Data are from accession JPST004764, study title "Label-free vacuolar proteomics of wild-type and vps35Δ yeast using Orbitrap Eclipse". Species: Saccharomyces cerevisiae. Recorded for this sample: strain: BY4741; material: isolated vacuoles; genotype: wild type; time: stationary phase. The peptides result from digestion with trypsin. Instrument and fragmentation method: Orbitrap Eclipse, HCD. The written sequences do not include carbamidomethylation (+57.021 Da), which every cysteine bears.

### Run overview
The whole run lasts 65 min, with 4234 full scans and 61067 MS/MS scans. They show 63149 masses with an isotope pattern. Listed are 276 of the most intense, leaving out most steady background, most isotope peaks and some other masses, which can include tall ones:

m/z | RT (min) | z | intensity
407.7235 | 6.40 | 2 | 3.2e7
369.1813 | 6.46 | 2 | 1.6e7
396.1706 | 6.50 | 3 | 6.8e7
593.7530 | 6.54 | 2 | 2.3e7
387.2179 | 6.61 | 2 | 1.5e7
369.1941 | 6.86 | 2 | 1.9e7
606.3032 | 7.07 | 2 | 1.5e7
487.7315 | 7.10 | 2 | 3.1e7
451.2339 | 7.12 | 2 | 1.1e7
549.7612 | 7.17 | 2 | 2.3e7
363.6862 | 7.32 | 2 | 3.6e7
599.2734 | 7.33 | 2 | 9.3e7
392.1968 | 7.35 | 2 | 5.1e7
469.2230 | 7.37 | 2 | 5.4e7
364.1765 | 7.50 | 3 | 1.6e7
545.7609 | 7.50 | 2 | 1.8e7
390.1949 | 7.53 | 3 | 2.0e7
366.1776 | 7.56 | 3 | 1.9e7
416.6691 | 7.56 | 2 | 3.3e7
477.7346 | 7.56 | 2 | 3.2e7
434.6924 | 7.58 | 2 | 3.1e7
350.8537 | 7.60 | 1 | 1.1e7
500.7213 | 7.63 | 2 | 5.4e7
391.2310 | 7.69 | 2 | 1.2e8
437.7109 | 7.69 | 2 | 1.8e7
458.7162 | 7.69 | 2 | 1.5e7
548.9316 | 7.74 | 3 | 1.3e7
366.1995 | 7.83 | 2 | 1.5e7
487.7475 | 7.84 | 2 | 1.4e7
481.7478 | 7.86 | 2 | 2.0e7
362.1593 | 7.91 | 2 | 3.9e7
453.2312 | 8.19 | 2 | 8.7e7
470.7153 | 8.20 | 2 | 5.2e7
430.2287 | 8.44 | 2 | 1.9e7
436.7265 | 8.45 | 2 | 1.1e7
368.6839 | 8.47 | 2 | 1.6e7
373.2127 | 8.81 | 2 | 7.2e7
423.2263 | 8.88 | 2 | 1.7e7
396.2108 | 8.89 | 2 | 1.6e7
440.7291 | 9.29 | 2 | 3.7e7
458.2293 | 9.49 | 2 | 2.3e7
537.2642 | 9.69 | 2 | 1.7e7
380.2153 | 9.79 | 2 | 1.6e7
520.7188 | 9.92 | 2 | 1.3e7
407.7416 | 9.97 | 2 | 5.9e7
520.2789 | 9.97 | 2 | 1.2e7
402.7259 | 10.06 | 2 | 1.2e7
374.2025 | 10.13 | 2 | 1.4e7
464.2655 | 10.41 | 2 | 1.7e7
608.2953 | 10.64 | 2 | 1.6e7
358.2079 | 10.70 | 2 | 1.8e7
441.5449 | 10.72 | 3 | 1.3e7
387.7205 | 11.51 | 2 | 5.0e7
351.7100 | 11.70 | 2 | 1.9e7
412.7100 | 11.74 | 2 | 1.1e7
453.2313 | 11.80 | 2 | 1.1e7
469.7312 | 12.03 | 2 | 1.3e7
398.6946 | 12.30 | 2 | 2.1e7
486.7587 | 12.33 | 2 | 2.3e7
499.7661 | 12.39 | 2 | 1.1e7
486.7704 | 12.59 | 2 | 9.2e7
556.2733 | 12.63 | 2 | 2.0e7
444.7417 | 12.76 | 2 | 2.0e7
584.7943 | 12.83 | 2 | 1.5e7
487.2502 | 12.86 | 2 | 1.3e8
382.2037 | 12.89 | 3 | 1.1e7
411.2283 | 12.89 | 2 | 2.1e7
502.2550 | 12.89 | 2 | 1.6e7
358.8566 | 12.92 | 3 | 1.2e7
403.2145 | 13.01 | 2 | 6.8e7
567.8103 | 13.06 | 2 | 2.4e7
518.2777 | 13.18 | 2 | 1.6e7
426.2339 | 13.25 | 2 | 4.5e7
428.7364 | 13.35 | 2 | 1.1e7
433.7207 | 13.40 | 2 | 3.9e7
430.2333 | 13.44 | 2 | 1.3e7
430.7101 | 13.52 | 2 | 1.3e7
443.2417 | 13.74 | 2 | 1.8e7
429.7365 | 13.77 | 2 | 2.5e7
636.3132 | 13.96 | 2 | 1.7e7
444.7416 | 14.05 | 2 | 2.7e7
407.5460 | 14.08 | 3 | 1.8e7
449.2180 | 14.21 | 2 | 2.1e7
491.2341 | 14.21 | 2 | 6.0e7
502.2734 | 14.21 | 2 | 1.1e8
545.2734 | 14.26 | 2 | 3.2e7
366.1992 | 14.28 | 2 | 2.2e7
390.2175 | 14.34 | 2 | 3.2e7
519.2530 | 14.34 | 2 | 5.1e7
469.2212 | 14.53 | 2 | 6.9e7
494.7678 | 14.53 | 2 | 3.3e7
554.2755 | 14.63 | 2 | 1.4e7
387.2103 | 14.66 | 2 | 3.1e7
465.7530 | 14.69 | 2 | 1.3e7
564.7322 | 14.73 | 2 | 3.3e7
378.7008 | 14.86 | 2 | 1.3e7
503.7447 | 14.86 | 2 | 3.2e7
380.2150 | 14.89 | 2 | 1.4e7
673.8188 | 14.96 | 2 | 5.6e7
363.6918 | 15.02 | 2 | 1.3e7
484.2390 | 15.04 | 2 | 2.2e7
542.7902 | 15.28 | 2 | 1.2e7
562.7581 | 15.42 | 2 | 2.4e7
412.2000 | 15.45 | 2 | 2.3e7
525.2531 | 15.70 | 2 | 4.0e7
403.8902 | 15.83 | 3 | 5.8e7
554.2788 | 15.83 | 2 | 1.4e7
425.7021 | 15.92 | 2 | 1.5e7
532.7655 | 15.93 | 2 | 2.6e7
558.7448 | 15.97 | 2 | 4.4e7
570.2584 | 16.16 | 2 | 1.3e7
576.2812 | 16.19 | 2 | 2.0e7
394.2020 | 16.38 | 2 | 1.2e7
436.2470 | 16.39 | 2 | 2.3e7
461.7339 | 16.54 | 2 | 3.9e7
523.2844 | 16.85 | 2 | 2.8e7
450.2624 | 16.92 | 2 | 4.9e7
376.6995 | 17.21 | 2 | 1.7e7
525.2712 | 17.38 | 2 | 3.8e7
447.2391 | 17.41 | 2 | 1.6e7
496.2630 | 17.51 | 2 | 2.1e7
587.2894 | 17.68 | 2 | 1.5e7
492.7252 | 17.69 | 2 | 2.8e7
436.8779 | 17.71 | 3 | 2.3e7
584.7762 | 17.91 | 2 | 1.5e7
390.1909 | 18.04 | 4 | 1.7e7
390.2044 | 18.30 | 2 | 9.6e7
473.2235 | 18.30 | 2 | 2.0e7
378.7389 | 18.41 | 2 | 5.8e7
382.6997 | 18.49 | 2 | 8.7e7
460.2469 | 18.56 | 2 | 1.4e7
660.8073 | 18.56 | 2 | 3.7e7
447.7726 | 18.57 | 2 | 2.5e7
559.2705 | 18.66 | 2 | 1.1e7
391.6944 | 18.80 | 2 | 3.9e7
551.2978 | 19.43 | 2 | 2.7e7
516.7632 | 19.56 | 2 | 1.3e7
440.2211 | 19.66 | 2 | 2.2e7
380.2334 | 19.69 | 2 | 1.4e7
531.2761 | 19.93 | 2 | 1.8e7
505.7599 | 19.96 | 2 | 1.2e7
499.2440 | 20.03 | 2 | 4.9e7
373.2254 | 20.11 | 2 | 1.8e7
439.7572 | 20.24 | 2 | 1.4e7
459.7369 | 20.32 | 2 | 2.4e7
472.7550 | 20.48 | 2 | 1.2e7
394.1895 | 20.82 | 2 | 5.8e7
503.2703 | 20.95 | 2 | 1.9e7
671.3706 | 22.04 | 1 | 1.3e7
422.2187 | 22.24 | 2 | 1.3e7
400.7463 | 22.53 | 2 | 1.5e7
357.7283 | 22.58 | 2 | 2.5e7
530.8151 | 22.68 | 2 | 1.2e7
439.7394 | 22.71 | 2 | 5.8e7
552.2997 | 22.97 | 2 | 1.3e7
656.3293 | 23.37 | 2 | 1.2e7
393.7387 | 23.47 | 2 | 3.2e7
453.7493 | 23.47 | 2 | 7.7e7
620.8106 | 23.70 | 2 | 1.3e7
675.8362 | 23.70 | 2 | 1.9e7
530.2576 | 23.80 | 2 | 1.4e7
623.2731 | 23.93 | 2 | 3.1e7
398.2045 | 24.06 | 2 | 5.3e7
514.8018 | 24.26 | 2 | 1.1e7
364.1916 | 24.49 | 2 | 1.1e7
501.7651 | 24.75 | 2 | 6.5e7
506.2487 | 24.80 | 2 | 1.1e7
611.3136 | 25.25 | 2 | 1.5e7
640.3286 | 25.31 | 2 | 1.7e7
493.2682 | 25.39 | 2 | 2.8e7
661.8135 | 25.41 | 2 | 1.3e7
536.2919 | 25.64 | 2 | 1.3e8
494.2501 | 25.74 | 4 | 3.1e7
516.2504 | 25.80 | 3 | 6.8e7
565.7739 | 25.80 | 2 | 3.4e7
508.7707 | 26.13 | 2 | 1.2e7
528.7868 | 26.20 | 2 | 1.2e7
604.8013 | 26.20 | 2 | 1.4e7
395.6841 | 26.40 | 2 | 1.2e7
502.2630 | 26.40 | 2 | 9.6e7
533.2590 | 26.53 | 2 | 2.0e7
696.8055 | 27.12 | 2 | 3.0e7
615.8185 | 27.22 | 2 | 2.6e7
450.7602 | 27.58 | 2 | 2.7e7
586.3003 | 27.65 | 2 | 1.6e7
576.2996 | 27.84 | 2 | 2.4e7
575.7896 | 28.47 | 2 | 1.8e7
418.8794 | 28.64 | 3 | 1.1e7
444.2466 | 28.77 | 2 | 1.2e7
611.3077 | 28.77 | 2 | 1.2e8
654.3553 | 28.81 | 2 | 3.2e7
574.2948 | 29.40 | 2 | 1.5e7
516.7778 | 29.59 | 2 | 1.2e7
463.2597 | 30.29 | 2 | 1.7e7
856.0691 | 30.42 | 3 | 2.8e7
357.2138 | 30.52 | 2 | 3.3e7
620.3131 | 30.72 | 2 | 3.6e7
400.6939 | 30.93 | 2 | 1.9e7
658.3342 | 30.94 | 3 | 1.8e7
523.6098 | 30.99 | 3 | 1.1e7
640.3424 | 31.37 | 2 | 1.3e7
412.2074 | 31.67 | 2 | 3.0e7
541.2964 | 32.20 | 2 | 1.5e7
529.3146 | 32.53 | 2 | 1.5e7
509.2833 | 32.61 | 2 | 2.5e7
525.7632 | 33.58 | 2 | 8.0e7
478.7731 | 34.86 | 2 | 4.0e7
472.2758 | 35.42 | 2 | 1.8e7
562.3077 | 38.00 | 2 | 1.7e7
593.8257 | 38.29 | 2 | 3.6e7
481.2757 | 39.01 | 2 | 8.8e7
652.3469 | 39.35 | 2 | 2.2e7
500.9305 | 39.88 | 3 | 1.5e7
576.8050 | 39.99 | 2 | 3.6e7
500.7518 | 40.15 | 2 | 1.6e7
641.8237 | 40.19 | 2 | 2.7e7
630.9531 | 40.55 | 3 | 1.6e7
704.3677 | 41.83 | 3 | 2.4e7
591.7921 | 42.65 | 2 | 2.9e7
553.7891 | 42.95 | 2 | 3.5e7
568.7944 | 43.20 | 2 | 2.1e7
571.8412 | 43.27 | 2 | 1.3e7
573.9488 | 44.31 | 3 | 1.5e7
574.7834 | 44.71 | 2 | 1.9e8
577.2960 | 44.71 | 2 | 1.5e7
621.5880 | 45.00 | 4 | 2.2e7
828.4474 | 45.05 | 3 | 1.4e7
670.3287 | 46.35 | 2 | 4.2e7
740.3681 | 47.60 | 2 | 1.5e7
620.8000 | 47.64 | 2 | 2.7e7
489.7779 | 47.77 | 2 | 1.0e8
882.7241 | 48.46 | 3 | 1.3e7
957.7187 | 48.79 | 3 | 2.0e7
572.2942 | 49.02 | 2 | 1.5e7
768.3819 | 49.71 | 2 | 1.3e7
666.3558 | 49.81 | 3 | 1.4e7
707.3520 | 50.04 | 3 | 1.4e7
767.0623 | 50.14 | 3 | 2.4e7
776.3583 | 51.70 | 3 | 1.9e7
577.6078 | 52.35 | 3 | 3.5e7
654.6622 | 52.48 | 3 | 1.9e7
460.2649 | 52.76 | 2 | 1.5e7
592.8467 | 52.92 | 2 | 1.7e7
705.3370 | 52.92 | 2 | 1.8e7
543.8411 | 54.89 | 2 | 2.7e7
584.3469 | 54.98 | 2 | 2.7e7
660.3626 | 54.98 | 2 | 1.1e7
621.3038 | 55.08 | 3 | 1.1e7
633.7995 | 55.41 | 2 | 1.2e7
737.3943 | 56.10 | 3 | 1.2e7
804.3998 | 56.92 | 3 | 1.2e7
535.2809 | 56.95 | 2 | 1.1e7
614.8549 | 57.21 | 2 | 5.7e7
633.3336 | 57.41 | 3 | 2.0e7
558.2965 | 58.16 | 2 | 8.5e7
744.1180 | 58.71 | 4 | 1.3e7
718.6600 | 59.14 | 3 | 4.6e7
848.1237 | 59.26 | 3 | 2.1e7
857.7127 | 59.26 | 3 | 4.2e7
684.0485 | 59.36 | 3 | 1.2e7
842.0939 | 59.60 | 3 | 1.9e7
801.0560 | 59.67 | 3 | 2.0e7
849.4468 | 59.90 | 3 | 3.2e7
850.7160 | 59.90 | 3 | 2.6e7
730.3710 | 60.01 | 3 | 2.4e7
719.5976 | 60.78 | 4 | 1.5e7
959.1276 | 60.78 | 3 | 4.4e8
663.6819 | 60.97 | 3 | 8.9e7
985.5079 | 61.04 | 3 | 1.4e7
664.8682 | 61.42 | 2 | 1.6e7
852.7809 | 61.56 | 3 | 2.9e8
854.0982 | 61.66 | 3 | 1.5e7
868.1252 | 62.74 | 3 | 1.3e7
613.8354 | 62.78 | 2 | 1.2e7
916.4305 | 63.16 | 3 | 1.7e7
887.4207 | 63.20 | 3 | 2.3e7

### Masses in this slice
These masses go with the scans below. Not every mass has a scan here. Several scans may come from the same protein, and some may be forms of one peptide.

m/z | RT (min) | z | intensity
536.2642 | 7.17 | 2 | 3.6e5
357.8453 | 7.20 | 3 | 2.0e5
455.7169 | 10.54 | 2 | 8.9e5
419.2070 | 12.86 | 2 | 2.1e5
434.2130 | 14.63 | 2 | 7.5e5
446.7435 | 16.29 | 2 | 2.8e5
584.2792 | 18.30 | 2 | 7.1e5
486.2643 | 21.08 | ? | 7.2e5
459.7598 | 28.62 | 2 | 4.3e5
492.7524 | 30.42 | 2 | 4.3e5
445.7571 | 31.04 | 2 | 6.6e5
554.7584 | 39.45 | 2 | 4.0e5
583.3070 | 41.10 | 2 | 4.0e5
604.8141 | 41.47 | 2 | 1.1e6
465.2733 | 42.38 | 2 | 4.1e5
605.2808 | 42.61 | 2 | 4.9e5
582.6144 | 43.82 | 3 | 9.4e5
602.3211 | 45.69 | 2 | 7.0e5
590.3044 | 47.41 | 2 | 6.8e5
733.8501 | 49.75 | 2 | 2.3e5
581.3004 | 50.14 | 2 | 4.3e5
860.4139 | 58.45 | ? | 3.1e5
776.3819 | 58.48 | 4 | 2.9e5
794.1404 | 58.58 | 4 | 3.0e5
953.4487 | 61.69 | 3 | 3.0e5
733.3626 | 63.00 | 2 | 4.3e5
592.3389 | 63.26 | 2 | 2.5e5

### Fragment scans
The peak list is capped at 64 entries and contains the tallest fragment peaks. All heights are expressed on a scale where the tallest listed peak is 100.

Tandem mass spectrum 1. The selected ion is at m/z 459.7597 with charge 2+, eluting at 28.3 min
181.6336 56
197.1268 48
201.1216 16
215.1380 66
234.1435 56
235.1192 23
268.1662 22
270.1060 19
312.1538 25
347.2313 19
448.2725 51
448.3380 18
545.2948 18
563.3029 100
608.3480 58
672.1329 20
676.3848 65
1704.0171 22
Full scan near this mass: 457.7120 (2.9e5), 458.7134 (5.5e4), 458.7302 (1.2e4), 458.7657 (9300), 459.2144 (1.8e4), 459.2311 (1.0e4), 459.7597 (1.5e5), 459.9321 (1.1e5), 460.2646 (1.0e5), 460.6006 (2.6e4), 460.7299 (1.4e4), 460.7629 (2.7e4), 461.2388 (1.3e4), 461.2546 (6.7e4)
ID: ELLDTISK [0.99]
Source protein: Glycerol-3-phosphate O-acyltransferase 1 (SCT1, P32784)
Peaks accounted for: 563.30 y(5)+, 215.14 a(2)+, 676.38 y(6)+, 234.14 y(2)+, 448.27 y(4)+, 347.23 y(3)+, 545.29 y(5)-H2O+, 201.12 IS internal

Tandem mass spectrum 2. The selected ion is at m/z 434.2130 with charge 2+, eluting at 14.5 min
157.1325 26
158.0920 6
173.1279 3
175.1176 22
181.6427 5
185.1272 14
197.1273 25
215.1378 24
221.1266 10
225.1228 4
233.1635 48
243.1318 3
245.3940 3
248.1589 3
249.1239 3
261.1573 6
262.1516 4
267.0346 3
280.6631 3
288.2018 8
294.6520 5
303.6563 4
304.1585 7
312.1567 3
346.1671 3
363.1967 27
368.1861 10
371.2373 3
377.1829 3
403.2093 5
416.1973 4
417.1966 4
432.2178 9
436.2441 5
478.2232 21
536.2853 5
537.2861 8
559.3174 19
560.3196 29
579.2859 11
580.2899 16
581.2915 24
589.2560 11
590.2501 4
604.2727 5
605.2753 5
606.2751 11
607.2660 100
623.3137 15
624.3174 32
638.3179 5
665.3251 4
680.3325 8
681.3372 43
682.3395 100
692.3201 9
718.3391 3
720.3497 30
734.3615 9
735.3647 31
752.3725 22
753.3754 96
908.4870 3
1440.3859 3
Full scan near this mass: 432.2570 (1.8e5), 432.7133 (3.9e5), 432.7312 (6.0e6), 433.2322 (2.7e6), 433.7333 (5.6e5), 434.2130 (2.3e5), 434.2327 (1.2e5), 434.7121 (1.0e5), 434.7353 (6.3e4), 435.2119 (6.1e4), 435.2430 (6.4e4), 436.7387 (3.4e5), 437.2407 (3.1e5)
ID: FLEDTSR [0.99]
Source protein: Small ribosomal subunit protein eS28A (RPS28A, Q3E7X9) (or a close relative)
Peaks accounted for: 607.27 y(5)+, 233.16 a(2)+, 720.35 y(6)+, 363.20 y(3)+, 175.12 y(1)+, 478.22 y(4)+, 589.26 y(5)-H2O+, 606.28 b(5)+, 261.16 b(2)+, 158.09 y(1)-NH3+, 262.15 y(2)+, 346.17 y(3)-NH3+

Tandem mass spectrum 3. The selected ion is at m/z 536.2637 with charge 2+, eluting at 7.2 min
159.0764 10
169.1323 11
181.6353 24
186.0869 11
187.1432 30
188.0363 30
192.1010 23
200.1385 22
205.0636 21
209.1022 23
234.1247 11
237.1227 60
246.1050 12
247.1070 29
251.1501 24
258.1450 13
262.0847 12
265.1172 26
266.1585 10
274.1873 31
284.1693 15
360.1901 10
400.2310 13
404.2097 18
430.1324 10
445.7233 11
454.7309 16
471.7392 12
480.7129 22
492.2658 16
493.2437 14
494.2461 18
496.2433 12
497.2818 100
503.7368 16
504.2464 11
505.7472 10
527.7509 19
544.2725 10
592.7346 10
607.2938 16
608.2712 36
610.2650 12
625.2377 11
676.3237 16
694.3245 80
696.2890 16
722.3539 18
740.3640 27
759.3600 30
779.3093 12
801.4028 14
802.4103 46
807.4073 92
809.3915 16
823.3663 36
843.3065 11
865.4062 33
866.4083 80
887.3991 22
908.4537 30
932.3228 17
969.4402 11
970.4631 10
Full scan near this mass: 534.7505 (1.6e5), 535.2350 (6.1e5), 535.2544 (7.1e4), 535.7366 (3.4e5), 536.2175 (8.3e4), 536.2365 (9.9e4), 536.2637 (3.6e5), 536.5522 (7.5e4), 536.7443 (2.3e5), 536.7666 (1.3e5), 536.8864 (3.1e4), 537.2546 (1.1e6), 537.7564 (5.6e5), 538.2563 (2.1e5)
ID: YTLSDAHHK [0.99]
Source protein: Serine hydroxymethyltransferase, cytosolic (SHM2, P37291)
Peaks accounted for: 807.41 y(7)+, 694.32 y(6)+, 237.12 a(2)+, 908.45 y(8)+, 247.11 b(2)-H2O+, 265.12 b(2)+, 527.75 p-NH3++, 404.21 y(7)++, 607.29 y(5)+, 454.73 y(8)++, 492.27 y(4)+, 284.17 y(2)+, 445.72 y(8)-H2O++, 266.16 y(2)-H2O+, 360.19 b(3)-H2O+

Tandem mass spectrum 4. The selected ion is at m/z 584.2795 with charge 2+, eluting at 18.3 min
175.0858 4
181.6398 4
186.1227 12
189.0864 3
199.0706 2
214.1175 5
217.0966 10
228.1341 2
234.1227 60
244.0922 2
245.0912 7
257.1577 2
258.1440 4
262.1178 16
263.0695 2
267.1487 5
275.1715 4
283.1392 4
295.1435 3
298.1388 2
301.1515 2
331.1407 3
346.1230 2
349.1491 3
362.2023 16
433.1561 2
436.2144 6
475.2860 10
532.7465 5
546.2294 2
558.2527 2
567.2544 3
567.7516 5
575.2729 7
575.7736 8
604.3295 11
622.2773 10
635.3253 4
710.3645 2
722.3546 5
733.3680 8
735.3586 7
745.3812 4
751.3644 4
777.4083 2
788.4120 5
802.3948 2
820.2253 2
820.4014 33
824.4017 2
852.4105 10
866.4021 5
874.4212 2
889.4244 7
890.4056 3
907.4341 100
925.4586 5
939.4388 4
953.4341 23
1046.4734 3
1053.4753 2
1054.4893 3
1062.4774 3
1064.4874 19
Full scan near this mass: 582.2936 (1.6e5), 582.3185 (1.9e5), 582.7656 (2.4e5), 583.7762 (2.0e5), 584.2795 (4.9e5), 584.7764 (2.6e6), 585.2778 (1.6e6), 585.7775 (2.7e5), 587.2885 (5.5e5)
ID: DTVTM(ox)EIQSK [0.85]; DTVTM(ox)EISQK [0.15]
The order of two neighbouring residues is in doubt.
Source protein: Fumarate reductase 2 (OSM1, P21375)
Peaks accounted for (first sequence): 362.20 y(3)+, 604.33 y(5)+, 852.41 y(7)+, 475.29 y(4)+, 575.77 p-H2O++ 13C, 575.27 p-H2O++, 788.41 y(7)-CH4SO+, 751.36 y(6)+, 189.09 a(2)+, 298.14 b(3)-H2O+, 199.07 b(2)-H2O+

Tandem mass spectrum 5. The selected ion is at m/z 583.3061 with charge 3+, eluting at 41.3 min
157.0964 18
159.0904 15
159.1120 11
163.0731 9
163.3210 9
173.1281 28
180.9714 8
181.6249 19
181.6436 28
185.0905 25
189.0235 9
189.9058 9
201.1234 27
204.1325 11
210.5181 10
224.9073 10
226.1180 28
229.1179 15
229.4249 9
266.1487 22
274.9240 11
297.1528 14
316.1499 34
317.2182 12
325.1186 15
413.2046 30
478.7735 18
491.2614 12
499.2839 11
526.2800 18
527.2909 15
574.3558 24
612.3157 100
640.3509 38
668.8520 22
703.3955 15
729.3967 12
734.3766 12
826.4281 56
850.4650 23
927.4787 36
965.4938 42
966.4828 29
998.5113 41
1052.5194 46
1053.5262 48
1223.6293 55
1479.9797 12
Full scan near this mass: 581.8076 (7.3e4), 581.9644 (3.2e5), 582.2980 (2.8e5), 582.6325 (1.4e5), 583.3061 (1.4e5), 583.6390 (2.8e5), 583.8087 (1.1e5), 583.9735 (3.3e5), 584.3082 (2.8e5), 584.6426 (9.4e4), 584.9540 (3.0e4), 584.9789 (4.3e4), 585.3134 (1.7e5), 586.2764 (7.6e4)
ID: unknown

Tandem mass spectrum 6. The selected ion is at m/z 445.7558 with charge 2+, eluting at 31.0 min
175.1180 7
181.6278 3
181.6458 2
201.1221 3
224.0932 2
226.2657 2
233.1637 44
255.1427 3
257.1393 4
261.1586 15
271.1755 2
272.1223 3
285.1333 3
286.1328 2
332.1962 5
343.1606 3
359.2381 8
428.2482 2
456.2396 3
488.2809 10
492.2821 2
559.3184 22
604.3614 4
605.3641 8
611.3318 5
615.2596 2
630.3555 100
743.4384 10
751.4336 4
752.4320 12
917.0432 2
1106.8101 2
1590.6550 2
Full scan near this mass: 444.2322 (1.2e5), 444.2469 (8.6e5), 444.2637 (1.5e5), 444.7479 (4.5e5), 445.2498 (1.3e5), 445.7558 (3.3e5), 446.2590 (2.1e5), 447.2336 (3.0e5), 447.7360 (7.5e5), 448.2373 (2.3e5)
ID: FLAAEALR [0.99]
Source protein: Fumarate reductase 2 (OSM1, P21375)
Peaks accounted for: 630.36 y(6)+, 233.16 a(2)+, 559.32 y(5)+, 261.16 b(2)+, 743.44 y(7)+, 488.28 y(4)+, 359.24 y(3)+, 175.12 y(1)+, 332.20 b(3)+, 272.12 AAE internal, 343.16 AAEA internal, 271.18 y(2)-NH3+

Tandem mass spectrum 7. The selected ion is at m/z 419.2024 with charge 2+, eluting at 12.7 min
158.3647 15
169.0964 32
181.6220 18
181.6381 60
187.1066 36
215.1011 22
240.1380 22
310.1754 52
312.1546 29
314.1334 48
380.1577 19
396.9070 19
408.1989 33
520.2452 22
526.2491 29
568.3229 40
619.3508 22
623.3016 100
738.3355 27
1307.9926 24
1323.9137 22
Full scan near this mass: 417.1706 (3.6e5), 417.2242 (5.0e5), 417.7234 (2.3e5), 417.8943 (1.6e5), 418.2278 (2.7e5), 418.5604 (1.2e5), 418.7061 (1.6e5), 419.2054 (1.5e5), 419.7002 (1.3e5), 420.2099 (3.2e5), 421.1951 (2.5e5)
ID: VDPTDYK [0.98]
Source protein: Glycerol-3-phosphate O-acyltransferase 1 (SCT1, P32784)
Peaks accounted for: 623.30 y(5)+, 310.18 y(2)+, 314.13 DPT internal, 187.11 a(2)+, 526.25 y(4)+, 312.15 b(3)+, 738.34 y(6)+, 215.10 b(2)+

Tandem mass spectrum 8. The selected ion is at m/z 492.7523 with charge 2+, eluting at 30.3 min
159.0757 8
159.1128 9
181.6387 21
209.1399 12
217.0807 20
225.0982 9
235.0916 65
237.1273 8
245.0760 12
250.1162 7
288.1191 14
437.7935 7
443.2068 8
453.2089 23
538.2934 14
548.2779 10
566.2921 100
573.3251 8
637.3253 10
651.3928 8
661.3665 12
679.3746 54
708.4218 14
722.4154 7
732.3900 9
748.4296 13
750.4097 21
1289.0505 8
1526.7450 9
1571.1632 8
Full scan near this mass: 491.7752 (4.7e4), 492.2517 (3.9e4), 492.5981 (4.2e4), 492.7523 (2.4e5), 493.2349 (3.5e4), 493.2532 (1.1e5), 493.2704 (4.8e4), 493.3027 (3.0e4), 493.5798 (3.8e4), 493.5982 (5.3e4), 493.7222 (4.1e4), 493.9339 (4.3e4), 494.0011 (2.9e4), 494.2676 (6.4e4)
ID: HSIDLIASE [0.99]
Source protein: Serine hydroxymethyltransferase, cytosolic (SHM2, P37291)
Peaks accounted for: 566.29 b(5)+, 235.09 y(2)+, 679.37 b(6)+, 453.21 b(4)+, 750.41 b(7)+, 217.08 y(2)-H2O+, 538.29 a(5)+, 288.12 y(3)-H2O+, 661.37 b(6)-H2O+, 548.28 b(5)-H2O+, 225.10 b(2)+, 159.08 AS internal, 722.42 a(7)+

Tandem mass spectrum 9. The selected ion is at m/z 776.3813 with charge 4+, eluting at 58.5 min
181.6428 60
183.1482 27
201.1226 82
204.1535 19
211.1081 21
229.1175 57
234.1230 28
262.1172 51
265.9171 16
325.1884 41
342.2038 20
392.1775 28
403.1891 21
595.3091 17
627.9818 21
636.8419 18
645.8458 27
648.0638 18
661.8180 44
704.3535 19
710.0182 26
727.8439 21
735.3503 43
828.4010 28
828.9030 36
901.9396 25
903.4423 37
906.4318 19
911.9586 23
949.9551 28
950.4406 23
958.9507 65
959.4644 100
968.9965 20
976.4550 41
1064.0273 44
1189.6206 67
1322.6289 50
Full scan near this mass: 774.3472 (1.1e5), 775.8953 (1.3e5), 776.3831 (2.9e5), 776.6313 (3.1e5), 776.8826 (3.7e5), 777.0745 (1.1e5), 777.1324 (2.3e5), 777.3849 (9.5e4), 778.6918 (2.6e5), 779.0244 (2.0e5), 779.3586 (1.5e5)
ID: EVLYDLENPINFSVFPGHQGGPHNHTIA [0.90]
Source protein: Serine hydroxymethyltransferase, cytosolic (SHM2, P37291)
Peaks accounted for: 201.12 a(2)+, 958.95 y(18)++, 229.12 b(2)+, 262.12 NF internal, 1322.63 y(13)+, 661.82 y(13)++, 1064.03 y(20)++, 735.35 y(14)++, 976.46 b(8)+, 325.19 NPI internal, 903.44 y(9)+, 828.90 y(16)++ 13C, 828.40 y(16)++, 234.12 NF-CO internal, 949.96 y(18)-H2O++, 392.18 LYD internal, 901.94 y(17)++, 950.44 y(18)-NH3++, 211.11 b(2)-H2O+, 342.20 b(3)+

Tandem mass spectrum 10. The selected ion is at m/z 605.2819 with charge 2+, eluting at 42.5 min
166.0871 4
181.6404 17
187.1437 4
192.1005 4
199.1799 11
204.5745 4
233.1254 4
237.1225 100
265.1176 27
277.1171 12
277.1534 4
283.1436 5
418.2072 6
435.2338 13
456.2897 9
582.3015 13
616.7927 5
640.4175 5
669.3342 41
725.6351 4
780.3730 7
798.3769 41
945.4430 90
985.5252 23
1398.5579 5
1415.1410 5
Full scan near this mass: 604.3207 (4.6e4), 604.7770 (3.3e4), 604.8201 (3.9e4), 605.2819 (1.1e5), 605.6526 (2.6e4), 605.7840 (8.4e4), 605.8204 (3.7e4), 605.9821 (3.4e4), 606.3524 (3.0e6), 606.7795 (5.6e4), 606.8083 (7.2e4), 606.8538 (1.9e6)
ID: TYFESFPYR [0.99]
Source protein: Serine hydroxymethyltransferase, cytosolic (SHM2, P37291)
Peaks accounted for: 237.12 a(2)+, 945.44 y(7)+, 669.33 y(5)+, 798.38 y(6)+, 265.12 b(2)+, 582.30 y(4)+, 435.23 y(3)+, 277.12 FE internal, 780.37 y(6)-H2O+, 418.21 y(3)-NH3+, 283.14 y(4)-NH3++

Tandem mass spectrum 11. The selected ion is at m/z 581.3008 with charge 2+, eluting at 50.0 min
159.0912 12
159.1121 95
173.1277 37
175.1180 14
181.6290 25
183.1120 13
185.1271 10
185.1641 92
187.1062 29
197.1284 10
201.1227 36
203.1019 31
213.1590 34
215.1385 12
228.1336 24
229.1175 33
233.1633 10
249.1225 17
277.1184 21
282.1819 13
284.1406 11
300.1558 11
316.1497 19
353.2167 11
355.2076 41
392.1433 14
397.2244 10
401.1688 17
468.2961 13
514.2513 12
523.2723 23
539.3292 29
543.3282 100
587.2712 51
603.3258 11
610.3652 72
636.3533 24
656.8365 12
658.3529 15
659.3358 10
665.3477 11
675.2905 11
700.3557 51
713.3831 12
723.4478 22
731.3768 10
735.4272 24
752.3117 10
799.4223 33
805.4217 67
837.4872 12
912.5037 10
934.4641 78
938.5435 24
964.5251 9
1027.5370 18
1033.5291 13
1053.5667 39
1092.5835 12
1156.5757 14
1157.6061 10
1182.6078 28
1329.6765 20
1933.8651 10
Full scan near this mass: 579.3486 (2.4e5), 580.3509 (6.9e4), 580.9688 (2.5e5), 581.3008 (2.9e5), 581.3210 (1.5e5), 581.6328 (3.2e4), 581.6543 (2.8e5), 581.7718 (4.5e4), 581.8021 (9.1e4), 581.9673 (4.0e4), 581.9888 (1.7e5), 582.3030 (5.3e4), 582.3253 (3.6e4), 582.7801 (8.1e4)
ID: GAVEFDPWLK [0.99]
Source protein: 1,4-alpha-glucan-branching enzyme (GLC3, P32775)
Peaks accounted for: 543.33 y(4)+, 934.46 y(7)+, 805.42 y(6)+, 228.13 b(3)+, 658.35 y(5)+, 1033.53 y(8)+, 159.09 immonium W

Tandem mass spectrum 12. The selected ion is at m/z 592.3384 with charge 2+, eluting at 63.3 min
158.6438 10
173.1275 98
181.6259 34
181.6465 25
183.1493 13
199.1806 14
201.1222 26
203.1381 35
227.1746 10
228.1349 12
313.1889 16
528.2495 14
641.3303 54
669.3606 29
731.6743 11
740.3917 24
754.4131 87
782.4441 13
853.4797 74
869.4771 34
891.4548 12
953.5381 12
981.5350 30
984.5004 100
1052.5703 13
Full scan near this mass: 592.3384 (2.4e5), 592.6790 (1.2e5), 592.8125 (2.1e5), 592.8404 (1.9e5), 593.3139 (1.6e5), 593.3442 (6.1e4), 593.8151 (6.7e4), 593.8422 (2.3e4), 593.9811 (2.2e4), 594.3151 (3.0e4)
ID: LPPGFEIVQAL [0.99]
Source protein: Fumarate reductase 2 (OSM1, P21375)
Peaks accounted for: 754.41 b(7)+, 853.48 b(8)+, 641.33 b(6)+, 203.14 y(2)+, 981.54 b(9)+, 1052.57 b(10)+, 183.15 a(2)+, 953.54 a(9)+

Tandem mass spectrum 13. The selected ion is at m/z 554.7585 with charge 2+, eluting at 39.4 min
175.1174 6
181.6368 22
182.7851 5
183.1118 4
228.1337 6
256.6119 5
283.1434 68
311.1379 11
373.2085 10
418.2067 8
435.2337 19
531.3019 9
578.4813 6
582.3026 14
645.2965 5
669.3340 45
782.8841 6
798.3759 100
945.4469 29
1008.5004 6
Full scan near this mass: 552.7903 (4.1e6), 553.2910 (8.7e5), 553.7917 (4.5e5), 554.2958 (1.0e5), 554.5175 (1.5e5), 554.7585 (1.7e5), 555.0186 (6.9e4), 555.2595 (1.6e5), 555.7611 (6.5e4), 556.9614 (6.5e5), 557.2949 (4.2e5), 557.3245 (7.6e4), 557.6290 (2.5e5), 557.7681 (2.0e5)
Compared with scan 10, this peptide measures about 101.05 Da lighter. Recurring here: that scan's y(3)+, y(4)+, y(5)+, y(6)+ and y(7)+.
ID: YFESFPYR [0.99]
Source protein: Serine hydroxymethyltransferase, cytosolic (SHM2, P37291)
Peaks accounted for: 798.38 y(6)+, 283.14 a(2)+, 669.33 y(5)+, 945.45 y(7)+, 435.23 y(3)+, 582.30 y(4)+, 311.14 b(2)+, 418.21 y(3)-NH3+, 175.12 y(1)+

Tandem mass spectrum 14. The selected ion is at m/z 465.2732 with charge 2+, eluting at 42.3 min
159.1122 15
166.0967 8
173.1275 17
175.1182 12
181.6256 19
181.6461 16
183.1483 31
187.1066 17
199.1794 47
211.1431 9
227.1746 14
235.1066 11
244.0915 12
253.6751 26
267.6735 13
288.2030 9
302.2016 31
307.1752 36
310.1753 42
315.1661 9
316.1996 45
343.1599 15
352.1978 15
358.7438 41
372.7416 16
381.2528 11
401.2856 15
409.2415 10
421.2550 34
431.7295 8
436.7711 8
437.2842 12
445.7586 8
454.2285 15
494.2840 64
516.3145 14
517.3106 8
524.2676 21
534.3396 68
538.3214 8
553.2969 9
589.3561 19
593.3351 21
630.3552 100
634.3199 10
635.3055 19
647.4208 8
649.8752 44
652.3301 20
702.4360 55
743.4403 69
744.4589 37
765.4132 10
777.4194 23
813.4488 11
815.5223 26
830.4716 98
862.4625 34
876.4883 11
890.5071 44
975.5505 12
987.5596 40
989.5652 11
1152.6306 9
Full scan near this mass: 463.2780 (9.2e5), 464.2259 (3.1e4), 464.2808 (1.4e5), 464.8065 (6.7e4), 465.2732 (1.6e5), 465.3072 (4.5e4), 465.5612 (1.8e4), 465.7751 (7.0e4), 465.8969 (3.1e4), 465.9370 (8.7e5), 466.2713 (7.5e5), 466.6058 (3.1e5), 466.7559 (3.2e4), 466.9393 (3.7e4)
ID: VSINDLIR [0.99]
Source protein: Fumarate reductase 2 (OSM1, P21375)
Peaks accounted for: 630.36 y(5)+, 830.47 y(7)+, 743.44 y(6)+, 187.11 b(2)+, 401.29 y(3)+, 159.11 a(2)+, 343.16 IND internal, 516.31 y(4)+, 175.12 y(1)+, 813.45 y(7)-NH3+, 288.20 y(2)+, 315.17 SIN internal

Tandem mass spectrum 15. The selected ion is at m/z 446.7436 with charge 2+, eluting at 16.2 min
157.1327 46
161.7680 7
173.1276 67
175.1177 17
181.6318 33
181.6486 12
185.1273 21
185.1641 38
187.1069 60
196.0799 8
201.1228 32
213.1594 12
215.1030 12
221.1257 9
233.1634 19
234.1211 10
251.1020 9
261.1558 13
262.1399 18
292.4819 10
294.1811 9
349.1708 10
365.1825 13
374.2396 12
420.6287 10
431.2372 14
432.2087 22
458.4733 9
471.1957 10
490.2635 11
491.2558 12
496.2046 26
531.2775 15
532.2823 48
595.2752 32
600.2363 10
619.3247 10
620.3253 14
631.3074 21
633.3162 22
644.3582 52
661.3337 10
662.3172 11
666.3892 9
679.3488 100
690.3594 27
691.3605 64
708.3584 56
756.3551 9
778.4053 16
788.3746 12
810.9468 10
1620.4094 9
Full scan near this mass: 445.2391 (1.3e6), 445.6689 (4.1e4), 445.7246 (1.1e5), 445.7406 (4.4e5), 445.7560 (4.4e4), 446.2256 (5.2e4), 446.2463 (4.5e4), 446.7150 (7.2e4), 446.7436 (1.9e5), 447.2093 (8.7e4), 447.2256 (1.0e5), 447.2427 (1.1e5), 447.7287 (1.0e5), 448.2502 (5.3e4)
ID: ALLVM(ox)SDK [0.99]
Source protein: Fumarate reductase 2 (OSM1, P21375)
Peaks accounted for: 708.36 y(6)+, 644.36 y(6)-CH4SO+, 157.13 a(2)+, 595.28 y(5)+, 496.20 y(4)+, 432.21 y(4)-CH4SO+, 185.13 b(2)+, 262.14 y(2)+, 531.28 y(5)-CH4SO+, 349.17 y(3)+

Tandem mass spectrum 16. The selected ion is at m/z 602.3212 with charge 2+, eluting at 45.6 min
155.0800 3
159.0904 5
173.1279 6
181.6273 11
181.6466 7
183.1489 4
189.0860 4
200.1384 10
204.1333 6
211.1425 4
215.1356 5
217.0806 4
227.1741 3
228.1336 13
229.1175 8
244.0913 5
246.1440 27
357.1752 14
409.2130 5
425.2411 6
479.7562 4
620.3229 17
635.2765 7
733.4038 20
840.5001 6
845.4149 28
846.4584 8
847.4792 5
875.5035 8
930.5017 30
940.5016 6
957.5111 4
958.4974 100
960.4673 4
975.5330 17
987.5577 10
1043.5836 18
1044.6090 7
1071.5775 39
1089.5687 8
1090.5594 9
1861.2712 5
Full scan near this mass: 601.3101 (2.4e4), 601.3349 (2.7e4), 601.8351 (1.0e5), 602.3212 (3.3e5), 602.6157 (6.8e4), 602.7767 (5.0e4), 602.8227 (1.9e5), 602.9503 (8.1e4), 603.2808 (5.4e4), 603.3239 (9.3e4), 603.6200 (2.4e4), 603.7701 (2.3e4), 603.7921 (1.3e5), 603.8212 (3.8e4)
ID: DTFDRPLIIN [0.99]
Source protein: Fumarate reductase 2 (OSM1, P21375)
Peaks accounted for: 958.50 b(8)+, 1071.58 b(9)+, 930.50 a(8)+, 845.41 b(7)+, 246.14 y(2)+, 1043.58 a(9)+, 228.13 y(2)-H2O+, 987.56 y(8)+, 229.12 y(2)-NH3+, 635.28 b(5)+, 840.50 y(7)+, 183.15 PL-CO internal, 479.76 b(8)++, 217.08 b(2)+, 189.09 a(2)+, 211.14 PL internal, 227.17 LI internal

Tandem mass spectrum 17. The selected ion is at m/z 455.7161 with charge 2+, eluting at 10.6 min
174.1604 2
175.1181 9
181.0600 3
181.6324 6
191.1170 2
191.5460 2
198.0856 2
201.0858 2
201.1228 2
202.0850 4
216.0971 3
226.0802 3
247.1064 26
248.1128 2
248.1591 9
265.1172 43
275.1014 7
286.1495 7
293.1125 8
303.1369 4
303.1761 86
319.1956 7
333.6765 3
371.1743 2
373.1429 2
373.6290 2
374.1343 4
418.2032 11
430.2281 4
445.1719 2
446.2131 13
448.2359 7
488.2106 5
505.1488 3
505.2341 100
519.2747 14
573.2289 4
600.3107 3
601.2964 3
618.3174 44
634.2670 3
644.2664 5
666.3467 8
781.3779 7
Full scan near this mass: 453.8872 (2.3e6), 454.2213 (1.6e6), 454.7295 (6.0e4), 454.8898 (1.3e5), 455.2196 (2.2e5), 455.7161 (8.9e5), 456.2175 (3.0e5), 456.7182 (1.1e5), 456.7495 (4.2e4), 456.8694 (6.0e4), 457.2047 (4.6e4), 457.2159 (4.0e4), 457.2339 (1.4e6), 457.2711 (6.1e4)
ID: EYISDQR [0.99]
Source protein: Lysophosphatidic acid:oleoyl-CoA acyltransferase 1 (LOA1, Q06508)
Peaks accounted for: 505.23 y(4)+, 303.18 y(2)+, 618.32 y(5)+, 265.12 a(2)+, 418.20 y(3)+, 175.12 y(1)+, 293.11 b(2)+, 275.10 b(2)-H2O+, 286.15 y(2)-NH3+, 781.38 y(6)+, 488.21 y(4)-NH3+, 601.30 y(5)-NH3+, 600.31 y(5)-H2O+, 201.12 IS internal

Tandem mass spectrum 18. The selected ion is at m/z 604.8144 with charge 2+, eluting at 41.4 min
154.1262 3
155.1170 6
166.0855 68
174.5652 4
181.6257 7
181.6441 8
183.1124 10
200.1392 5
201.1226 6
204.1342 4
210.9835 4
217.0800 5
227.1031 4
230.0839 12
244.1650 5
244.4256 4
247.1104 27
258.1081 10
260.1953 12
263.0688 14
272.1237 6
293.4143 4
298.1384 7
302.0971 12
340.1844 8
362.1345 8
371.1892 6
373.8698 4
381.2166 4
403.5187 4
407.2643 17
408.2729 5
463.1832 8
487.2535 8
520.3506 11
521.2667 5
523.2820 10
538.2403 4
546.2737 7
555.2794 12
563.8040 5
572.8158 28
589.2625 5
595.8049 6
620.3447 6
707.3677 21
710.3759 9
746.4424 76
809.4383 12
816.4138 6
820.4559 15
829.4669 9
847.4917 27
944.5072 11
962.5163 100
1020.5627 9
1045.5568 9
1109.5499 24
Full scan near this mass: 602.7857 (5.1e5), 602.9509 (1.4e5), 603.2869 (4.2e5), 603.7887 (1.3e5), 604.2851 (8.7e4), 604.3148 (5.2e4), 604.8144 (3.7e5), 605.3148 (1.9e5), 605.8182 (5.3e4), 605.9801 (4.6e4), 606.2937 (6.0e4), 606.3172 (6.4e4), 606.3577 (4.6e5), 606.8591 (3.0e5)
ID: VM(ox)DTPELFLK [0.99]
Source protein: Fumarate reductase 2 (OSM1, P21375)
Peaks accounted for: 962.52 y(8)+, 746.44 y(6)+, 572.82 p-CH4SO++, 247.11 b(2)+, 847.49 y(7)+, 1109.55 y(9)+, 407.26 y(3)+, 263.07 M(ox)D internal, 260.20 y(2)+, 555.28 y(9)++, 944.51 y(8)-H2O+, 520.35 y(4)+, 523.28 y(9)-CH4SO++, 183.11 b(2)-CH4SO+, 1045.56 y(9)-CH4SO+, 362.13 b(3)+, 463.18 b(4)+, 340.18 PEL internal, 487.25 PELF internal, 298.14 b(3)-CH4SO+, 546.27 y(9)-H2O++, 595.80 p-H2O++, 217.08 DT internal, 227.10 PE internal
Further peaks fit a co-eluting peptide: STSLISVSTWK/2 at m/z 604.83, with 521.27 y(4)+, 707.37 y(6)+, 820.46 y(7)+, 1020.56 y(9)+

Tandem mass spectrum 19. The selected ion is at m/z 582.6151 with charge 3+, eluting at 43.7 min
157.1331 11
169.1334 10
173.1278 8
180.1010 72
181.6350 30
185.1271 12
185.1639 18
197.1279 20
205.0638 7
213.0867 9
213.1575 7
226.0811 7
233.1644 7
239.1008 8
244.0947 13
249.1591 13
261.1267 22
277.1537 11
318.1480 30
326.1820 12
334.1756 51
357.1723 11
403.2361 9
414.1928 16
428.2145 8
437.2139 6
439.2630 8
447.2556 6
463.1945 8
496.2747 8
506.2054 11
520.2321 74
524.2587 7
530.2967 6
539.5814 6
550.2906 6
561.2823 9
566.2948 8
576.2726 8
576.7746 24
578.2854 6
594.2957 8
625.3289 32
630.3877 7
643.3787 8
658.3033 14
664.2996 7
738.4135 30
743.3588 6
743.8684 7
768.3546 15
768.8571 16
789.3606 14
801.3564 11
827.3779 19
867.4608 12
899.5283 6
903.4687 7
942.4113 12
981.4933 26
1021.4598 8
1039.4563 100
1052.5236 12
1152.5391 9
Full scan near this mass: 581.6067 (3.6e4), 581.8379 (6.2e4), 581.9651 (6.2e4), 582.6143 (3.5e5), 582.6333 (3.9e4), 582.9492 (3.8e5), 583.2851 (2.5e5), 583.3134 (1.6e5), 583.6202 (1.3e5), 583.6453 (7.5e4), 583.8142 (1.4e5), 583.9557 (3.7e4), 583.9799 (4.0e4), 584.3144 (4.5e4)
ID: LM(ox)GLYLPDGGHLSHGY [0.99]
Source protein: Serine hydroxymethyltransferase, cytosolic (SHM2, P37291)
Peaks accounted for: 1039.46 y(10)+, 520.23 y(10)++, 334.18 GLY internal, 318.15 b(3)+, 576.77 y(11)++, 261.13 b(2)+, 197.13 b(2)-CH4SO+, 827.38 y(8)+, 414.19 y(8)++, 658.30 y(12)++, 942.41 y(9)+, 357.17 y(6)++, 561.28 p-CH4SO+++, 1152.54 y(11)+, 239.10 y(2)+, 643.38 b(6)-CH4SO+, 463.19 y(4)+, 594.30 b(5)+, 576.27 y(5)+, 530.30 b(5)-CH4SO+, 743.36 y(14)++

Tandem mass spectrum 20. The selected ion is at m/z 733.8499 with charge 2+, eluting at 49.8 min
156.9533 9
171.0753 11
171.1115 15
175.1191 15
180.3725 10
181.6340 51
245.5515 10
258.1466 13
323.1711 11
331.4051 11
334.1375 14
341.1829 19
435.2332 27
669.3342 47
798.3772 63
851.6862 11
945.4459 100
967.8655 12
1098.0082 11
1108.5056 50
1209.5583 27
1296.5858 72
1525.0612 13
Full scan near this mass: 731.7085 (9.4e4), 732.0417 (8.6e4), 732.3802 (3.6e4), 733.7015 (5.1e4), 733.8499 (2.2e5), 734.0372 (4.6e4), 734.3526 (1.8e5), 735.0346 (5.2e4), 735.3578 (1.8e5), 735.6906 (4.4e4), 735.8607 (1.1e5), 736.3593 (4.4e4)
Compared with scan 13, this peptide measures about 358.18 Da heavier. Shared peaks include scan 13's y(1)+, y(3)+ and y(7)+. Moved by the same mass: that scan's b(2)+ to 669.33 (b(6)+ here).
ID: AVSTYFESFPYR [0.99]
Source protein: Serine hydroxymethyltransferase, cytosolic (SHM2, P37291)
Peaks accounted for: 945.45 y(7)+, 1296.59 y(10)+, 798.38 b(7)+, 1108.51 y(8)+, 669.33 b(6)+, 435.23 y(3)+, 1209.56 y(9)+, 341.18 b(4)-H2O+, 175.12 y(1)+, 171.11 b(2)+, 258.15 b(3)+

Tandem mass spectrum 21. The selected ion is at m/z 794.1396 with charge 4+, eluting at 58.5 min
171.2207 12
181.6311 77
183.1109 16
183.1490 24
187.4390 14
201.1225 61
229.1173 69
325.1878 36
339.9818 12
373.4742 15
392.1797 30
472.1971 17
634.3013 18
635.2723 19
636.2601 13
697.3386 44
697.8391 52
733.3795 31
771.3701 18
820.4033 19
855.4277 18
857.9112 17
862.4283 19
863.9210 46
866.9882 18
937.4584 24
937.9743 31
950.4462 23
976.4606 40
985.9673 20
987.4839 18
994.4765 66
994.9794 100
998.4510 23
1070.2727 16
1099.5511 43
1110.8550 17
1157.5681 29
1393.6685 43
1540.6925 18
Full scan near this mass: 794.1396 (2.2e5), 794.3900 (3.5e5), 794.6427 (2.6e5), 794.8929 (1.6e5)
Compared with scan 9, this peptide measures about 71.03 Da heavier. Shared peaks include scan 9's b(2)+ and b(8)+. Moved by the same mass, divided by the ion's charge: that scan's y(13)+ to 1393.67 (y(14)+ here), y(13)++ to 697.34 (y(14)++ here), y(16)++ to 863.92 (y(17)++ here), y(17)++ to 937.46 (y(18)++ here), y(18)++ to 994.48 (y(19)++ here).
ID: EVLYDLENPINFSVFPGHQGGPHNHTIAA [0.90]
Source protein: Serine hydroxymethyltransferase, cytosolic (SHM2, P37291)
Peaks accounted for: 994.98 y(19)++ 13C, 229.12 b(2)+, 994.48 y(19)++, 201.12 a(2)+, 697.84 y(14)++ 13C, 863.92 y(17)++, 697.34 y(14)++, 1393.67 y(14)+, 1099.55 y(21)++, 976.46 b(8)+, 325.19 NPI internal, 733.38 b(6)+, 392.18 LYD internal, 1157.57 b(21)++, 937.46 y(18)++, 985.97 y(19)-NH3++, 820.40 y(16)++, 862.43 b(7)+, 771.37 y(22)+++

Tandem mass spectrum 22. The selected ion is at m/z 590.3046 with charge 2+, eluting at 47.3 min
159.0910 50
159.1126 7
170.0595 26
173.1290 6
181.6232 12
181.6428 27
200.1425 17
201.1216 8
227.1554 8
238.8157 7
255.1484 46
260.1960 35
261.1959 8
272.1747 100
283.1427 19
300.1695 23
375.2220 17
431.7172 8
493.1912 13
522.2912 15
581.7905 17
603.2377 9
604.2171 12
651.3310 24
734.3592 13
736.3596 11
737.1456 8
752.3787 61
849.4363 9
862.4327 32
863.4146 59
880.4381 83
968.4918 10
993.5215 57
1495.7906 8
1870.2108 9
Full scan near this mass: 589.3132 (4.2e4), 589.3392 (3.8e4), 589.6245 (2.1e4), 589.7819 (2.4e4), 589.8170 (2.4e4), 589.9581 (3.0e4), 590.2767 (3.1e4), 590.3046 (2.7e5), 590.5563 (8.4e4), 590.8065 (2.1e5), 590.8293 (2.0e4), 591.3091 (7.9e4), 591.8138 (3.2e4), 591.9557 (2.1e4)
ID: WLQTEFDLK [0.99]
Source protein: Fumarate reductase 2 (OSM1, P21375)
Peaks accounted for: 272.17 a(2)+, 880.44 y(7)+, 752.38 y(6)+, 863.41 y(7)-NH3+, 993.52 y(8)+, 159.09 immonium W, 260.20 y(2)+, 862.43 y(7)-H2O+, 651.33 y(5)+, 300.17 b(2)+, 375.22 y(3)+, 581.79 p-NH3++, 522.29 y(4)+, 493.19 TEFD internal, 431.72 y(7)-H2O++

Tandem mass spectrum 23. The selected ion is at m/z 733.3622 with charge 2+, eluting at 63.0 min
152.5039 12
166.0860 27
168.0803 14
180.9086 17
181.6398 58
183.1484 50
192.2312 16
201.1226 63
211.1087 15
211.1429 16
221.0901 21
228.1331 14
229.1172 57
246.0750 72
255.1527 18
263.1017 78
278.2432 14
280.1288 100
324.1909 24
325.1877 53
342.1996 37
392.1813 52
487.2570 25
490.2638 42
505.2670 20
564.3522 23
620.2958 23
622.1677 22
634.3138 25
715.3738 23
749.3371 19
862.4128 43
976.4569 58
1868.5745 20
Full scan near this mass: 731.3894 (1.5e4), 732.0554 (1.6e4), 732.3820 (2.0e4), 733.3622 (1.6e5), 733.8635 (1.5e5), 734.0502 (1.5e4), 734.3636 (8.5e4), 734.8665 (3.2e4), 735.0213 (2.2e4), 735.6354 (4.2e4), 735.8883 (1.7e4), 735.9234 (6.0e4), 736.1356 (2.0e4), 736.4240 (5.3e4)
Compared with scan 9, this peptide measures about 1636.79 Da lighter. The peaks in common include that scan's b(2)+, b(3)+ and b(8)+.
ID: EVLYDLENPINF [0.99]
Source protein: Serine hydroxymethyltransferase, cytosolic (SHM2, P37291)
Peaks accounted for: 280.13 y(2)+, 263.10 y(2)-NH3+, 201.12 a(2)+, 976.46 b(8)+, 229.12 b(2)+, 325.19 NPI internal, 392.18 LYD internal, 183.15 PI-CO internal, 862.41 b(7)+, 490.26 y(4)+, 342.20 b(3)+, 166.09 y(1)+, 487.26 b(4)-H2O+, 324.19 b(3)-H2O+, 715.37 b(6)-H2O+, 620.30 b(5)+, 505.27 b(4)+, 211.14 PI internal, 211.11 b(2)-H2O+, 228.13 IN internal

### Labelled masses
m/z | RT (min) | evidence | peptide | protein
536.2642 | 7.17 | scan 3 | YTLSDAHHK | SHM2
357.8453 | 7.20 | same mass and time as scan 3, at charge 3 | YTLSDAHHK | SHM2
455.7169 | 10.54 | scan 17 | EYISDQR | LOA1
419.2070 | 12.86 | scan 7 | VDPTDYK | SCT1
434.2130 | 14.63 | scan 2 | FLEDTSR | RPS28A (or a close relative)
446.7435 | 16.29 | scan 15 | ALLVM(ox)SDK | OSM1
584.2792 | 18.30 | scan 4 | DTVTM(ox)EIQSK | OSM1
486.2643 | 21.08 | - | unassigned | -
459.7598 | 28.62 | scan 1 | ELLDTISK | SCT1
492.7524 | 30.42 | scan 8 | HSIDLIASE | SHM2
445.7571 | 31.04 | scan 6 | FLAAEALR | OSM1
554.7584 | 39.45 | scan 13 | YFESFPYR | SHM2
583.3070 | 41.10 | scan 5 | unassigned | -
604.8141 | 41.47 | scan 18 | VM(ox)DTPELFLK | OSM1
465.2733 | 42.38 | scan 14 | VSINDLIR | OSM1
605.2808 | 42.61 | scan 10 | TYFESFPYR | SHM2
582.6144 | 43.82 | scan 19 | LM(ox)GLYLPDGGHLSHGY | SHM2
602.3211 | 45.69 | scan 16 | DTFDRPLIIN | OSM1
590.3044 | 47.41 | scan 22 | WLQTEFDLK | OSM1
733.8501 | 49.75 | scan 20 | AVSTYFESFPYR | SHM2
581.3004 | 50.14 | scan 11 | GAVEFDPWLK | GLC3
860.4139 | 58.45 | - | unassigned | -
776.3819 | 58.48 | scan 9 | EVLYDLENPINFSVFPGHQGGPHNHTIA | SHM2
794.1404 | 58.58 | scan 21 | EVLYDLENPINFSVFPGHQGGPHNHTIAA | SHM2
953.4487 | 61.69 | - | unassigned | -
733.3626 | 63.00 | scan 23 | EVLYDLENPINF | SHM2
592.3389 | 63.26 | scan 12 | LPPGFEIVQAL | OSM1

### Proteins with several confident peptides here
- Scans 1 and 7: 2 peptides of Glycerol-3-phosphate O-acyltransferase 1 (SCT1, P32784). These scans cover residues 154-160 and 333-340 of its 759 residues.
- Scans 3, 8, 9, 10, 13, 19, 20, 21 and 23: 9 peptides of Serine hydroxymethyltransferase, cytosolic (SHM2, P37291). These scans cover residues 3-11, 37-45, 129-144, 153-164 and 274-302 of its 469 residues.
- Scans 4, 6, 12, 14, 15, 16, 18 and 22: 8 peptides of Fumarate reductase 2 (OSM1, P21375). These scans cover residues 94-103, 131-139, 161-171, 297-304, 327-336, 344-351, 372-379 and 404-413 of its 501 residues.